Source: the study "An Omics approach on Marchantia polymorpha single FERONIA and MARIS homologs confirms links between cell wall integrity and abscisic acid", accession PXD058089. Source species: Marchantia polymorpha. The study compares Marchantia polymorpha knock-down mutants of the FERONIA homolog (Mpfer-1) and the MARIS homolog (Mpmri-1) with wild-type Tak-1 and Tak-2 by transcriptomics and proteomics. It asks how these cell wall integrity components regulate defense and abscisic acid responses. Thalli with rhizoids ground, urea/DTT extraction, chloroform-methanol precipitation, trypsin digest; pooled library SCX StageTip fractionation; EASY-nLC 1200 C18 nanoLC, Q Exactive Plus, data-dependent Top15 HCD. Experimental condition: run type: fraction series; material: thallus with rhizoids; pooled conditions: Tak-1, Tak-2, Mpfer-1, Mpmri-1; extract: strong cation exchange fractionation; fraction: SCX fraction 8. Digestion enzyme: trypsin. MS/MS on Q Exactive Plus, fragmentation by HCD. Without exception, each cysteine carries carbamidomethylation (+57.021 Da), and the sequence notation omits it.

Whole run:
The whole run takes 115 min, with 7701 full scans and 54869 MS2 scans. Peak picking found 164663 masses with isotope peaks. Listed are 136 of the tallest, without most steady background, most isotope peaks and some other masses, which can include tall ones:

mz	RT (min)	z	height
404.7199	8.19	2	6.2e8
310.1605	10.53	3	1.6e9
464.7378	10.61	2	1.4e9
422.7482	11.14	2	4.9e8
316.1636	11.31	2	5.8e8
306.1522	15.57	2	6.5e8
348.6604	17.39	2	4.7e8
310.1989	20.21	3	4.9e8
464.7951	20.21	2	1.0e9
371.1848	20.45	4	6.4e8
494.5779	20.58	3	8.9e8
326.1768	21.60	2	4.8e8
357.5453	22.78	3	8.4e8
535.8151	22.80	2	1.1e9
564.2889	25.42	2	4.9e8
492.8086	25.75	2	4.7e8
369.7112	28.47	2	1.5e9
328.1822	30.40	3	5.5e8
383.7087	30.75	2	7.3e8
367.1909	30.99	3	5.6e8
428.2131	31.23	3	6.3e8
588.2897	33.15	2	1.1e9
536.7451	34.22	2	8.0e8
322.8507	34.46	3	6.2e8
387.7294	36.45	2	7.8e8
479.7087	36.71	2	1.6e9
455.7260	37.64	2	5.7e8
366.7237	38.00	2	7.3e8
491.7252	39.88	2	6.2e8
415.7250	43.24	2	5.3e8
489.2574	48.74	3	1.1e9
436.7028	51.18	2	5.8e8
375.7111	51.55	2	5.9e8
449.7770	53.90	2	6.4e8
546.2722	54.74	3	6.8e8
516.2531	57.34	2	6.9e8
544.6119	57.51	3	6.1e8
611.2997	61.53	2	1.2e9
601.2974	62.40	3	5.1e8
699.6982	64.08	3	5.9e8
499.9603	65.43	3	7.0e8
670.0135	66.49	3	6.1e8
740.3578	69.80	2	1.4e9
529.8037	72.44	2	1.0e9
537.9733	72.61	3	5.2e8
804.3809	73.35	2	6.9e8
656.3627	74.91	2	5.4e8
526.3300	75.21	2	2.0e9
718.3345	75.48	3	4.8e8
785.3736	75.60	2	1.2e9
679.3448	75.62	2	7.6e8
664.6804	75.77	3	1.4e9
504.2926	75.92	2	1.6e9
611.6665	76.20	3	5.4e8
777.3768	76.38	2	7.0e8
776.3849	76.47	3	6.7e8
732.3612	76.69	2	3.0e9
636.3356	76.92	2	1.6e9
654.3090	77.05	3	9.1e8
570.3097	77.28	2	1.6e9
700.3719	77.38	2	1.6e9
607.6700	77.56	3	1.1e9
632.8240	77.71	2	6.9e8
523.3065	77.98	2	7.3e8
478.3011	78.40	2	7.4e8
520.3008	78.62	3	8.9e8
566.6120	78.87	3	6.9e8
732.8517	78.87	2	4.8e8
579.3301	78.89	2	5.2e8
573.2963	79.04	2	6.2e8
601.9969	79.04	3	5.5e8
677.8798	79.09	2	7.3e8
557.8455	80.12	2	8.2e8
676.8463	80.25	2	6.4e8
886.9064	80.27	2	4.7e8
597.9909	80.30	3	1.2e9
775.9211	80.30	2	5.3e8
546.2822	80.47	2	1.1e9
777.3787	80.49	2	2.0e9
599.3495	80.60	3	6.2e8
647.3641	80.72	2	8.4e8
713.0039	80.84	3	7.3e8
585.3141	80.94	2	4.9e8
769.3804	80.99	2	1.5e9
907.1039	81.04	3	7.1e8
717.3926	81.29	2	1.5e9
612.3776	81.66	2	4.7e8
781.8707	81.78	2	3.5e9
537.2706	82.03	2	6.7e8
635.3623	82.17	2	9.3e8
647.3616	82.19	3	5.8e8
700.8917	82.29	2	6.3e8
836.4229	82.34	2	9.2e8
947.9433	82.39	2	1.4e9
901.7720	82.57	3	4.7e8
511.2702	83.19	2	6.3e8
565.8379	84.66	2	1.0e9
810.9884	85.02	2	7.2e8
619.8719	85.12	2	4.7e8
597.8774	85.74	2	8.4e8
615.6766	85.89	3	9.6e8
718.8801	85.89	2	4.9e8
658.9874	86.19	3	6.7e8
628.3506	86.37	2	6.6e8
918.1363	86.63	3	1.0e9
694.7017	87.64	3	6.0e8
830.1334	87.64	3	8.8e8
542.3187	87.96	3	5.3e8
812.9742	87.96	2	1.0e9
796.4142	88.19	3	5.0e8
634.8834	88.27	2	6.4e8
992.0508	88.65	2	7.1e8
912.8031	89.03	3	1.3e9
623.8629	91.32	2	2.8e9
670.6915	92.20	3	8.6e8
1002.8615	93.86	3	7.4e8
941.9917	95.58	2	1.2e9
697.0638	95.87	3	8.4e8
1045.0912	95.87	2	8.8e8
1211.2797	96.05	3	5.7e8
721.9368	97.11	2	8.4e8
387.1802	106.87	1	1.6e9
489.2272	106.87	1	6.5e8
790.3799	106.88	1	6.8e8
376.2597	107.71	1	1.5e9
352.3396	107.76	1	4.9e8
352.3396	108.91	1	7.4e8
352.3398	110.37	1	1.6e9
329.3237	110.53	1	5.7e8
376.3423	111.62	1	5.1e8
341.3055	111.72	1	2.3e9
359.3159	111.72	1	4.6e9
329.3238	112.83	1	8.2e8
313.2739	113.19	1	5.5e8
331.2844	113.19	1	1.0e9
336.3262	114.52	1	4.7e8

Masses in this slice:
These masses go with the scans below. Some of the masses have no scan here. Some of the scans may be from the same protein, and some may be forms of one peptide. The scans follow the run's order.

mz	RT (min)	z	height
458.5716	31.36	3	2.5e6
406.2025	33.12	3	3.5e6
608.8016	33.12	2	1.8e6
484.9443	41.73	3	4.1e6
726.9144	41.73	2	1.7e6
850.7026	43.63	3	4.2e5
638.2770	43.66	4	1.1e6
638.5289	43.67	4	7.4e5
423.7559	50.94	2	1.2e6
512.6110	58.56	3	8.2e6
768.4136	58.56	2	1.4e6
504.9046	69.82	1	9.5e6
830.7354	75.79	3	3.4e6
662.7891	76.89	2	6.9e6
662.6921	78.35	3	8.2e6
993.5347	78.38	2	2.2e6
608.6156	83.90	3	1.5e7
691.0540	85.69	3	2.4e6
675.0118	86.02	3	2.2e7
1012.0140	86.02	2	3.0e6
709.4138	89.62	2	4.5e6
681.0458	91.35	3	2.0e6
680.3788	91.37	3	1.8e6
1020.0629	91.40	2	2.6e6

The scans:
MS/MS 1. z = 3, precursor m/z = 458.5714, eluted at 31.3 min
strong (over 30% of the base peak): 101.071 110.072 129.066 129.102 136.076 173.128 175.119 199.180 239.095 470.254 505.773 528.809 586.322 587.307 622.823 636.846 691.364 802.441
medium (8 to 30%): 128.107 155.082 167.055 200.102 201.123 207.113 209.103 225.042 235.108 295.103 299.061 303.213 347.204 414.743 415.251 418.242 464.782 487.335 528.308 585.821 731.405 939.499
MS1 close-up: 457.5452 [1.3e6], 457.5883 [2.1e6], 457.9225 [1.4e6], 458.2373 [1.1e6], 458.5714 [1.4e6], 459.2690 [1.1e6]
Fragment annotation: {"a2": 101.071, "Imm-H": 110.072, "b2": 129.066, "Imm-Y": 136.076, "y1": 175.119, "b3": 200.102, "AY-CO internal": 207.113, "AH internal": 209.103, "AY internal": 235.108, "y2": 303.213, "y8 2+": 470.254, "y4": 487.335, "y9 2+": 505.773, "y10 2+": 587.307, "y11 2+": 622.823, "y6": 731.405, "y7": 802.441, "y8": 939.499}
Likeliest peptide: GAAYAHAEDAIKR with an M+1 precursor - very strong, 99%

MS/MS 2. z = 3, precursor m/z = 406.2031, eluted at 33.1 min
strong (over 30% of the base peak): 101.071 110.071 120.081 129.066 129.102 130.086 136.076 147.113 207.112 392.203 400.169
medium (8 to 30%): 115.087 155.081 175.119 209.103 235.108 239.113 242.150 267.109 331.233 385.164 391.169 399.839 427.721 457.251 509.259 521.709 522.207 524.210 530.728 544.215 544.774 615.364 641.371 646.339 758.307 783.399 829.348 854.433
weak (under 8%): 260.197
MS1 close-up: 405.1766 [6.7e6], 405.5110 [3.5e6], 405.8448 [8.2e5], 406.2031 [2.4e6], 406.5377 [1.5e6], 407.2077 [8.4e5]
Fragment annotation: {"a2": 101.071, "Imm-H": 110.071, "b2": 129.066, "y1-H2O": 129.102, "y1-NH3": 130.086, "Imm-Y": 136.076, "y1": 147.113, "AY-CO internal": 207.112, "AH internal": 209.103, "AY internal": 235.108, "y2": 260.197, "y3": 331.233, "y7 2+": 392.203, "y8 2+": 427.721, "y10 2+": 544.774, "y6": 646.339, "y7": 783.399, "y8": 854.433}
Likeliest peptide: GAAYAHAEDAIK - very strong, 99%

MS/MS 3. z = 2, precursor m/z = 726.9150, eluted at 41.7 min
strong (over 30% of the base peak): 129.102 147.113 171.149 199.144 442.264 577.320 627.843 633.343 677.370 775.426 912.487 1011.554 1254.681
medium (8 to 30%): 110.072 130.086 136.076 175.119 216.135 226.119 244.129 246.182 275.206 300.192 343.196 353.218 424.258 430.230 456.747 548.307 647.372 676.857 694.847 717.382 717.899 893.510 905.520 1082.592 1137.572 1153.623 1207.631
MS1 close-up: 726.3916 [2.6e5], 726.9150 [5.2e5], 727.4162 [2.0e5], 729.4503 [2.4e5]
Fragment annotation: {"Imm-H": 110.072, "y1-H2O": 129.102, "y1-NH3": 130.086, "y1": 147.113, "a2": 171.149, "b2": 199.144, "TAA-H2O internal": 226.119, "TAA internal": 244.129, "y2": 246.182, "b3": 300.192, "y3-NH3": 343.196, "b4-H2O": 353.218, "b5-H2O": 424.258, "y4-NH3": 430.230, "b5": 442.264, "y8 2+": 456.747, "y5": 548.307, "y11 2+": 577.320, "y12 2+": 627.843, "y6": 647.372, "y13 2+": 677.370, "parent-H2O 2+": 717.899, "y7": 775.426, "b9": 905.520, "y8": 912.487, "y9": 1011.554, "y10": 1082.592, "y11": 1153.623, "b12": 1207.631, "y12": 1254.681}
Likeliest peptide: VVTAAVHQVTSNVK - very strong, 99%

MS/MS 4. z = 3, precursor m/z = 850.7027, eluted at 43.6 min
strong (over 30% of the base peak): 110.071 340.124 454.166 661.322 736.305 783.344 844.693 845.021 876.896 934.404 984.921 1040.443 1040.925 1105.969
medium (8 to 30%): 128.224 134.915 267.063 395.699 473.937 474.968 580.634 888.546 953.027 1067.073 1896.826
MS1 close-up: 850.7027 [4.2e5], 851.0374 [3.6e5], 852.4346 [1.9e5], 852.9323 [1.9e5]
Fragment annotation: {"Imm-H": 110.071, "b3": 340.124, "y6 2+": 395.699, "b4": 454.166, "y11 2+": 661.322, "y20 3+": 783.344, "parent-H2O 3+": 844.693, "parent-NH3 3+": 845.021, "y15 2+": 876.896, "y16 2+": 934.404, "y17 2+": 984.921, "y18-NH3 2+": 1040.443, "y19 2+": 1105.969}
Likeliest peptide: SDHNQTDNSTEAPTFDRGECIR - strong, 90%

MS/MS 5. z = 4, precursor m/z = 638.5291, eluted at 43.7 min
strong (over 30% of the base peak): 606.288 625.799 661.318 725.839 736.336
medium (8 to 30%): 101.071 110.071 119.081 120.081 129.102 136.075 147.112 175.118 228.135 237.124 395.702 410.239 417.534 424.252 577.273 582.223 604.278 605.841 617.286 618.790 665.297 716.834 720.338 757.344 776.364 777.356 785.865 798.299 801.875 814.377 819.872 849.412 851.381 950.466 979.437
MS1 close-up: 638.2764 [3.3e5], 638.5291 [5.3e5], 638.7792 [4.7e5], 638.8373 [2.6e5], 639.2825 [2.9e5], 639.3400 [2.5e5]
Fragment annotation: {"Imm-Q": 101.071, "Imm-H": 110.071, "Imm-F": 120.081, "y1": 175.118, "y6 2+": 395.702, "y10 3+": 417.534, "y4": 577.273, "b5": 582.223, "y10-NH3 2+": 617.286, "y10 2+": 625.799, "y11 2+": 661.318, "y12-H2O 2+": 716.834, "y12 2+": 725.839, "y13 2+": 776.364, "b7": 798.299, "y14 2+": 819.872}
Likeliest peptide: SDHNQTDNSTEAPTFDRGECIR with an M+1 precursor - strong, 90%

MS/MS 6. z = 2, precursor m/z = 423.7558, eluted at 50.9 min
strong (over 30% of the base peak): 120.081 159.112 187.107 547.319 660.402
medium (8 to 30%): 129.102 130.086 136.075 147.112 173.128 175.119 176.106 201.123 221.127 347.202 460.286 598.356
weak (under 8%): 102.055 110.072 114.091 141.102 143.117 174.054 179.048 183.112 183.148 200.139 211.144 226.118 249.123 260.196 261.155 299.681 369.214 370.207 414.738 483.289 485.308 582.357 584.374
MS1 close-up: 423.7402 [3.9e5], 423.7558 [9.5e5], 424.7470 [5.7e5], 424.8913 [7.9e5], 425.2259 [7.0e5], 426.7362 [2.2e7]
Fragment annotation: {"a2": 159.112, "LS-CO internal": 173.128, "y1": 175.119, "LS-H2O internal": 183.112, "b2": 187.107, "LS internal": 201.123, "y3": 347.202, "b4-H2O": 369.214, "y4": 460.286, "y5": 547.319, "y6": 660.402}
Likeliest peptide: SVLSIATR - very strong, 99%

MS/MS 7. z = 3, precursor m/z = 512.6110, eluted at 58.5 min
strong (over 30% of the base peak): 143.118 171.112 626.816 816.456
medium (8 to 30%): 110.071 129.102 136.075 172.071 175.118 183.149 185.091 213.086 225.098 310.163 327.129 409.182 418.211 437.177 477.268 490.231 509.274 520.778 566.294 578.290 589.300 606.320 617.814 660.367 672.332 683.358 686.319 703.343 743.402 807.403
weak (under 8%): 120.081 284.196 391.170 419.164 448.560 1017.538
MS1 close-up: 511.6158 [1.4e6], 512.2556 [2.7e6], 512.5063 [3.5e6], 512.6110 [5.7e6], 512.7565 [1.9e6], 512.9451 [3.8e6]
Fragment annotation: {"Imm-H": 110.071, "a2": 143.118, "b2": 171.112, "y1": 175.118, "PD-CO internal": 185.091, "PD internal": 213.086, "SH internal": 225.098, "b3": 284.196, "y12 3+": 418.211, "PDSH internal": 437.177, "b10 2+": 509.274, "y10 2+": 520.778, "y11 2+": 578.290, "y6": 606.320, "y12-H2O 2+": 617.814, "y12 2+": 626.816, "y13 2+": 683.358, "y8": 816.456, "b10": 1017.538}
Likeliest peptide: GLLPDSHPLSTTAAR - very strong, 99%
Another precursor seems to contribute: KTMEVNPDNPIM[Oxidation]DELRK, charge 4, m/z 512.26; its peaks: b4 490.231, b5 589.300, y5 660.367, b6 703.343, y6 807.403

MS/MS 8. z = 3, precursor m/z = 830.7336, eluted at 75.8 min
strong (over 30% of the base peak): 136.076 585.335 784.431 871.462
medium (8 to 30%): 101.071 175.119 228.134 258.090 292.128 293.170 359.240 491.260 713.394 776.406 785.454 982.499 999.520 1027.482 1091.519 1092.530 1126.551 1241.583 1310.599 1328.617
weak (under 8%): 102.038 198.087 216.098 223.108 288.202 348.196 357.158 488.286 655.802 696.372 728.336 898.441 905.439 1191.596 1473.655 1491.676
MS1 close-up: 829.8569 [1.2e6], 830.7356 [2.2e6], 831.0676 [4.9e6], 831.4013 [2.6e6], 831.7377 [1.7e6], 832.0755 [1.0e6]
Fragment annotation: {"Imm-Q": 101.071, "Imm-Y": 136.076, "y1": 175.119, "QS-H2O internal": 198.087, "QS internal": 216.098, "b2": 228.134, "y2": 288.202, "YQ internal": 292.128, "y5 2+": 293.170, "y6-H2O 2+": 348.196, "y3": 359.240, "y4": 488.286, "y9-H2O 2+": 491.260, "y5": 585.335, "b12-H2O 2+": 655.802, "y6-NH3": 696.372, "y6": 713.394, "b6": 728.336, "y7": 784.431, "y8": 871.462, "b8": 898.441, "y9-NH3": 982.499, "y9": 999.520, "b9": 1027.482, "b10": 1126.551, "b11": 1241.583, "b12-H2O": 1310.599, "b12": 1328.617, "b13-H2O": 1473.655, "b13": 1491.676}
Likeliest peptide: INSFEHGLEVDSYQSAQPEALR - very strong, 99%

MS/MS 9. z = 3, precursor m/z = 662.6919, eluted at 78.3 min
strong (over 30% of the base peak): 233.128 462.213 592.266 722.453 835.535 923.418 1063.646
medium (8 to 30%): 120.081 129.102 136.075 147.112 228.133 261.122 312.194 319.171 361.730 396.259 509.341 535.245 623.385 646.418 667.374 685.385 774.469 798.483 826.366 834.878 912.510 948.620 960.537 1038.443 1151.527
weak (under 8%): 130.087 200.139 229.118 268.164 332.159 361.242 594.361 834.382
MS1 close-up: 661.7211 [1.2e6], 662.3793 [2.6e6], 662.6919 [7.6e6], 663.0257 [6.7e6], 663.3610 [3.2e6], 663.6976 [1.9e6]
Fragment annotation: {"Imm-Y": 136.075, "IN-CO internal": 200.139, "IN internal": 228.133, "ID internal": 229.118, "PY-CO internal": 233.128, "PY internal": 261.122, "PAV internal": 268.164, "b6 2+": 312.194, "y3": 319.171, "y7 2+": 332.159, "b7 2+": 361.730, "b4": 396.259, "y9 2+": 462.213, "b5": 509.341, "y5": 535.245, "y6": 592.266, "PAVINV internal": 594.361, "b6": 623.385, "b7": 722.453, "y8": 826.366, "b8": 835.535, "y9": 923.418, "b9": 948.620, "y10": 1038.443, "b10": 1063.646, "y11": 1151.527}
Likeliest peptide: KPAVINVIIDPYAGSESGR - very strong, 99%

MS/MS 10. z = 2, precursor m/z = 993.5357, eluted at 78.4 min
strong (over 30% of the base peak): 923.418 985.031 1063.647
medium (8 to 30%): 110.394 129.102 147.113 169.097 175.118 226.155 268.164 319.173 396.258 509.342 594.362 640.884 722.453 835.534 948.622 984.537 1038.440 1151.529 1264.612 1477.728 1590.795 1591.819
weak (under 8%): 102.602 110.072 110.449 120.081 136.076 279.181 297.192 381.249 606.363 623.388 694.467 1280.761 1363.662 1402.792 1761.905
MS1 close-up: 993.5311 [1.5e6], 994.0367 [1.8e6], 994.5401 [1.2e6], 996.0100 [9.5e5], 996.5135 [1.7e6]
The same neutral mass as scan 9, in a different charge state and at about the same time. The peaks in common include that scan's b7, b8, b9, b10, y3, y9, y10 and y11.
Fragment annotation: {"Imm-Y": 136.076, "PA internal": 169.097, "y1": 175.118, "b2": 226.155, "PAV internal": 268.164, "b3-H2O": 279.181, "b3": 297.192, "y3": 319.173, "PAVI internal": 381.249, "b4": 396.258, "b5": 509.342, "PAVINV internal": 594.362, "b6-NH3": 606.363, "b6": 623.388, "b7": 722.453, "b8": 835.534, "y9": 923.418, "b9": 948.622, "parent-H2O 2+": 984.537, "parent-NH3 2+": 985.031, "y10": 1038.440, "b10": 1063.647, "y11": 1151.529, "y12": 1264.612, "y13": 1363.662, "y14": 1477.728, "y15": 1590.795}
Likeliest peptide: KPAVINVIIDPYAGSESGR - very strong, 99%

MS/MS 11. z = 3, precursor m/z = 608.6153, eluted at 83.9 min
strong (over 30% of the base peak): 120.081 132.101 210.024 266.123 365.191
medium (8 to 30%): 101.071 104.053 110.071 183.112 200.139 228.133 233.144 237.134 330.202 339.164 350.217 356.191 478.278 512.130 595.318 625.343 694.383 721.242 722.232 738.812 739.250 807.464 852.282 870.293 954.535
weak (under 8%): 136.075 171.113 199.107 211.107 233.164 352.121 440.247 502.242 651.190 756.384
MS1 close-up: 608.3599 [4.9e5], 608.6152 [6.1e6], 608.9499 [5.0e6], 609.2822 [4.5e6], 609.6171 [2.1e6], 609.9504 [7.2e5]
Fragment annotation: nothing assigned
Likeliest peptide: unassigned

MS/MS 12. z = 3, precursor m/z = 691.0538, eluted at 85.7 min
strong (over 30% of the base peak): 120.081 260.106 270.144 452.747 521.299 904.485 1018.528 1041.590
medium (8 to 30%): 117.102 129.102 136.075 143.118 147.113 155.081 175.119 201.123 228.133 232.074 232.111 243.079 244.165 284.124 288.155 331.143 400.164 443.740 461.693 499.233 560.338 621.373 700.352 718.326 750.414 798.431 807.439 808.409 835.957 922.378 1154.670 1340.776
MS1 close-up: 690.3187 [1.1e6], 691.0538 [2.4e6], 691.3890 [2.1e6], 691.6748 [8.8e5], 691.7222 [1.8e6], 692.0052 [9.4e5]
Fragment annotation: {"y1-H2O": 129.102, "y1": 147.113, "y2": 244.165, "b3-H2O": 270.144, "b3": 288.155, "CAV internal": 331.143, "y10 2+": 521.299, "y5": 560.338, "y16 2+": 835.957, "y10": 1041.590, "y11": 1154.670, "y13": 1340.776}
Likeliest peptide: SSLICAVSVLPGDLVTSKPK - strong, 90%

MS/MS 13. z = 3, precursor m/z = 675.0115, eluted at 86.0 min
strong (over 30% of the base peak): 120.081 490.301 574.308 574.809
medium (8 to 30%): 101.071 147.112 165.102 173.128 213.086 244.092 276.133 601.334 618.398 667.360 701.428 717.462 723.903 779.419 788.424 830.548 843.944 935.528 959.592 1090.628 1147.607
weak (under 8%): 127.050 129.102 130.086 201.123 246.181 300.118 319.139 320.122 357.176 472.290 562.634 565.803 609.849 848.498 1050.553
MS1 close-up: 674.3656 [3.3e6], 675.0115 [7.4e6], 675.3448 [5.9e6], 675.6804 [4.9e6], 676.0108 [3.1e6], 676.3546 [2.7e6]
Fragment annotation: {"Imm-Q": 101.071, "Imm-F": 120.081, "y1-H2O": 129.102, "y1-NH3": 130.086, "y1": 147.112, "DQ internal": 244.092, "y2": 246.181, "FQ internal": 276.133, "b3": 320.122, "LDQ internal": 357.176, "y4-H2O": 472.290, "y4": 490.301, "y10-NH3 2+": 601.334, "y10 2+": 609.849, "y5": 618.398, "y11 2+": 667.360, "y6": 717.462, "y12 2+": 723.903, "y13-H2O 2+": 779.419, "y13 2+": 788.424, "y7": 830.548, "y14-NH3 2+": 843.944, "y8": 959.592, "y9": 1090.628}
Likeliest peptide: GDFQELDQMEIVKPFVK - very strong, 99%

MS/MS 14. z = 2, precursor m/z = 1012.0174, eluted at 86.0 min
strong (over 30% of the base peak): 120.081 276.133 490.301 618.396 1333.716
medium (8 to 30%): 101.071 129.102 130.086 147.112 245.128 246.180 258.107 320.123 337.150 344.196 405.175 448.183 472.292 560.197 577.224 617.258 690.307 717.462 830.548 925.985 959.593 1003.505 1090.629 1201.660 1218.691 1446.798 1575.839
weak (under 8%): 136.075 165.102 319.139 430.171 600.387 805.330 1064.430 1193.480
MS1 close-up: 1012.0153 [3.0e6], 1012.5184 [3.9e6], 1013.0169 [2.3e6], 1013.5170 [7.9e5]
The same neutral mass as scan 13, in a different charge state and at about the same time. Shared peaks include scan 13's y1, y2, y4, y5, y6, y7, y8 and y9.
Fragment annotation: {"Imm-Q": 101.071, "Imm-F": 120.081, "y1-H2O": 129.102, "y1-NH3": 130.086, "y1": 147.112, "PF internal": 245.128, "y2": 246.180, "QE internal": 258.107, "FQ internal": 276.133, "b3": 320.123, "PFV internal": 344.196, "FQE internal": 405.175, "b4-H2O": 430.171, "b4": 448.183, "y4-H2O": 472.292, "y4": 490.301, "b5-NH3": 560.197, "b5": 577.224, "y5": 618.396, "b6": 690.307, "y6": 717.462, "b7": 805.330, "y7": 830.548, "y15 2+": 925.985, "y8": 959.593, "parent-NH3 2+": 1003.505, "b9": 1064.430, "y9": 1090.629, "b10": 1193.480, "y10-NH3": 1201.660, "y10": 1218.691, "y11": 1333.716, "y12": 1446.798, "y13": 1575.839}
Likeliest peptide: GDFQELDQMEIVKPFVK - very strong, 99%

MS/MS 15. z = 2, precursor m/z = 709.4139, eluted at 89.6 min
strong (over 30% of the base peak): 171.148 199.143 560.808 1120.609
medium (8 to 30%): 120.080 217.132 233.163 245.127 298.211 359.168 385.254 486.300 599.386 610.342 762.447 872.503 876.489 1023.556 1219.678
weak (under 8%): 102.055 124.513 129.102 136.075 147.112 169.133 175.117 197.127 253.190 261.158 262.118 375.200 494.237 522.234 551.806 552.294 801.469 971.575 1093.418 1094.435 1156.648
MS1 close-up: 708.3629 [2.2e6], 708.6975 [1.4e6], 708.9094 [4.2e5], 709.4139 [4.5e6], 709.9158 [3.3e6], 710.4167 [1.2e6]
Fragment annotation: {"Imm-F": 120.080, "Imm-Y": 136.075, "VP-CO internal": 169.133, "a2": 171.148, "y1": 175.117, "VP internal": 197.127, "b2": 199.143, "PF-CO internal": 217.132, "PF internal": 245.127, "FN internal": 262.118, "b3": 298.211, "PFN internal": 359.168, "y3": 385.254, "y4": 486.300, "PFNY internal": 522.234, "y9-H2O 2+": 551.806, "y9-NH3 2+": 552.294, "y9 2+": 560.808, "y5": 599.386, "y10 2+": 610.342, "y6": 762.447, "y7": 876.489, "y8": 1023.556, "y9": 1120.609, "y10": 1219.678}
Likeliest peptide: VVVPFNYLTPLR - very strong, 99%

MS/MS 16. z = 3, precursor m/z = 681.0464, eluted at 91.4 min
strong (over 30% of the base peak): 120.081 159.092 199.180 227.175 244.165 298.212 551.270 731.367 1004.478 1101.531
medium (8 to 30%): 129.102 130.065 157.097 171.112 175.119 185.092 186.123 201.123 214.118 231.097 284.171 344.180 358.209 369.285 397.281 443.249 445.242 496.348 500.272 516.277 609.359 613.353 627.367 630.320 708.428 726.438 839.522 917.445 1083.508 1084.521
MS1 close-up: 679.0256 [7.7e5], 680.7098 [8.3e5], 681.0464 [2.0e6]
Fragment annotation: {"y1-H2O": 129.102, "PS-CO internal": 157.097, "Imm-W": 159.092, "AV internal": 171.112, "PS internal": 185.092, "a2": 199.180, "VT internal": 201.123, "y4-H2O 2+": 214.118, "b2": 227.175, "TE internal": 231.097, "y2": 244.165, "b3": 298.212, "TEI internal": 344.180, "y3": 358.209, "a4": 369.285, "b4": 397.281, "VTEI internal": 443.249, "y4": 445.242, "b5": 496.348, "y5": 516.277, "y10 2+": 551.270, "y6": 630.320, "b7-H2O": 708.428, "b7": 726.438, "y7": 731.367, "b8": 839.522, "y8": 917.445, "y9": 1004.478, "y10": 1101.531}
Likeliest peptide: LLAVVTEIVPSWTNASNPK with an M+2 precursor - very strong, 99%

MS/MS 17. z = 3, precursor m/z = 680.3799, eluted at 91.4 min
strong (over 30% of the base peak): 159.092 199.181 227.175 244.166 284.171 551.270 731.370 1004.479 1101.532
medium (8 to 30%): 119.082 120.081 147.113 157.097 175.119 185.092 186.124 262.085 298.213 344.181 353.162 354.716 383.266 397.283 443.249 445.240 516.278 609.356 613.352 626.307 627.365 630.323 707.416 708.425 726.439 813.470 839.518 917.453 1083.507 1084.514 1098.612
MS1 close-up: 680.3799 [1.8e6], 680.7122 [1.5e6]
Fragment annotation: {"y1": 147.113, "PS-CO internal": 157.097, "Imm-W": 159.092, "PS internal": 185.092, "a2": 199.181, "b2": 227.175, "y2": 244.166, "b3": 298.213, "TEI internal": 344.181, "LAVV internal": 383.266, "b4": 397.283, "VTEI internal": 443.249, "y4": 445.240, "y5": 516.278, "y10 2+": 551.270, "y6": 630.323, "b7-H2O": 708.425, "b7": 726.439, "y7": 731.370, "b8": 839.518, "y8": 917.453, "y9": 1004.479, "y10-NH3": 1084.514, "y10": 1101.532}
Likeliest peptide: LLAVVTEIVPSWTNASNPK - very strong, 99%

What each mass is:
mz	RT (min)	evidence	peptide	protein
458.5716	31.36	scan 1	GAAYAHAEDAIKR with an M+1 precursor	2-hydroxyacyl-CoA lyase (A0A176W849)
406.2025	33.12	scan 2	GAAYAHAEDAIK	2-hydroxyacyl-CoA lyase (A0A176W849)
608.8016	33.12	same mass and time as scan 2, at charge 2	GAAYAHAEDAIK	2-hydroxyacyl-CoA lyase (A0A176W849)
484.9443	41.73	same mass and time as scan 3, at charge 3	VVTAAVHQVTSNVK	THUMP domain-containing protein (A0A176VHI3)
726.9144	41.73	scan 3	VVTAAVHQVTSNVK	THUMP domain-containing protein (A0A176VHI3)
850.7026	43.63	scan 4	SDHNQTDNSTEAPTFDRGECIR	THUMP domain-containing protein (A0A176VHI3)
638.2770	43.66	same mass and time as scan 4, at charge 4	SDHNQTDNSTEAPTFDRGECIR	THUMP domain-containing protein (A0A176VHI3)
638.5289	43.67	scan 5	SDHNQTDNSTEAPTFDRGECIR with an M+1 precursor	THUMP domain-containing protein (A0A176VHI3)
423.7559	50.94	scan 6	SVLSIATR	THUMP domain-containing protein (A0A176VHI3)
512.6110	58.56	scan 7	GLLPDSHPLSTTAAR	2-hydroxyacyl-CoA lyase (A0A176W849)
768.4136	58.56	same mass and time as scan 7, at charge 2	GLLPDSHPLSTTAAR	2-hydroxyacyl-CoA lyase (A0A176W849)
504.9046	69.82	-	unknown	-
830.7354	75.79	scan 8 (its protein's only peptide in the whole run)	INSFEHGLEVDSYQSAQPEALR	AtTam37 zinc finger domain-containing protein (A0AAF6AZF2) (rests on one peptide)
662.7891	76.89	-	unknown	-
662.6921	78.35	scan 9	KPAVINVIIDPYAGSESGR	2-hydroxyacyl-CoA lyase (A0A176W849)
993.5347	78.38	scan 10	KPAVINVIIDPYAGSESGR	2-hydroxyacyl-CoA lyase (A0A176W849)
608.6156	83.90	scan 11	unknown	-
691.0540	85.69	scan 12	SSLICAVSVLPGDLVTSKPK	THUMP domain-containing protein (A0A176VHI3)
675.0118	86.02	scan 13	GDFQELDQMEIVKPFVK	2-hydroxyacyl-CoA lyase (A0A176W849)
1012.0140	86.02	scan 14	GDFQELDQMEIVKPFVK	2-hydroxyacyl-CoA lyase (A0A176W849)
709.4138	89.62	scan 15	VVVPFNYLTPLR	2-hydroxyacyl-CoA lyase (A0A176W849)
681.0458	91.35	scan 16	LLAVVTEIVPSWTNASNPK with an M+2 precursor	2-hydroxyacyl-CoA lyase (A0A176W849)
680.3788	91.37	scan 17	LLAVVTEIVPSWTNASNPK	2-hydroxyacyl-CoA lyase (A0A176W849)
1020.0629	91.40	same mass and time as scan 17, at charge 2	LLAVVTEIVPSWTNASNPK	2-hydroxyacyl-CoA lyase (A0A176W849)

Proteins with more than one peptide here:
- Scans 1, 2, 7, 9, 10, 13, 14, 15, 16 and 17: 7 peptides of 2-hydroxyacyl-CoA lyase (AXG93_3114s1020, A0A176W849). These scans cover residues 641-657, 708-726, 755-767, 784-798, 902-913 and 1078-1096 of its 1101 residues.
- Scans 3, 4, 5, 6 and 12: 4 peptides of THUMP domain-containing protein (AXG93_2338s1190, A0A176VHI3). These scans cover residues 204-211, 283-318 and 340-359 of its 375 residues.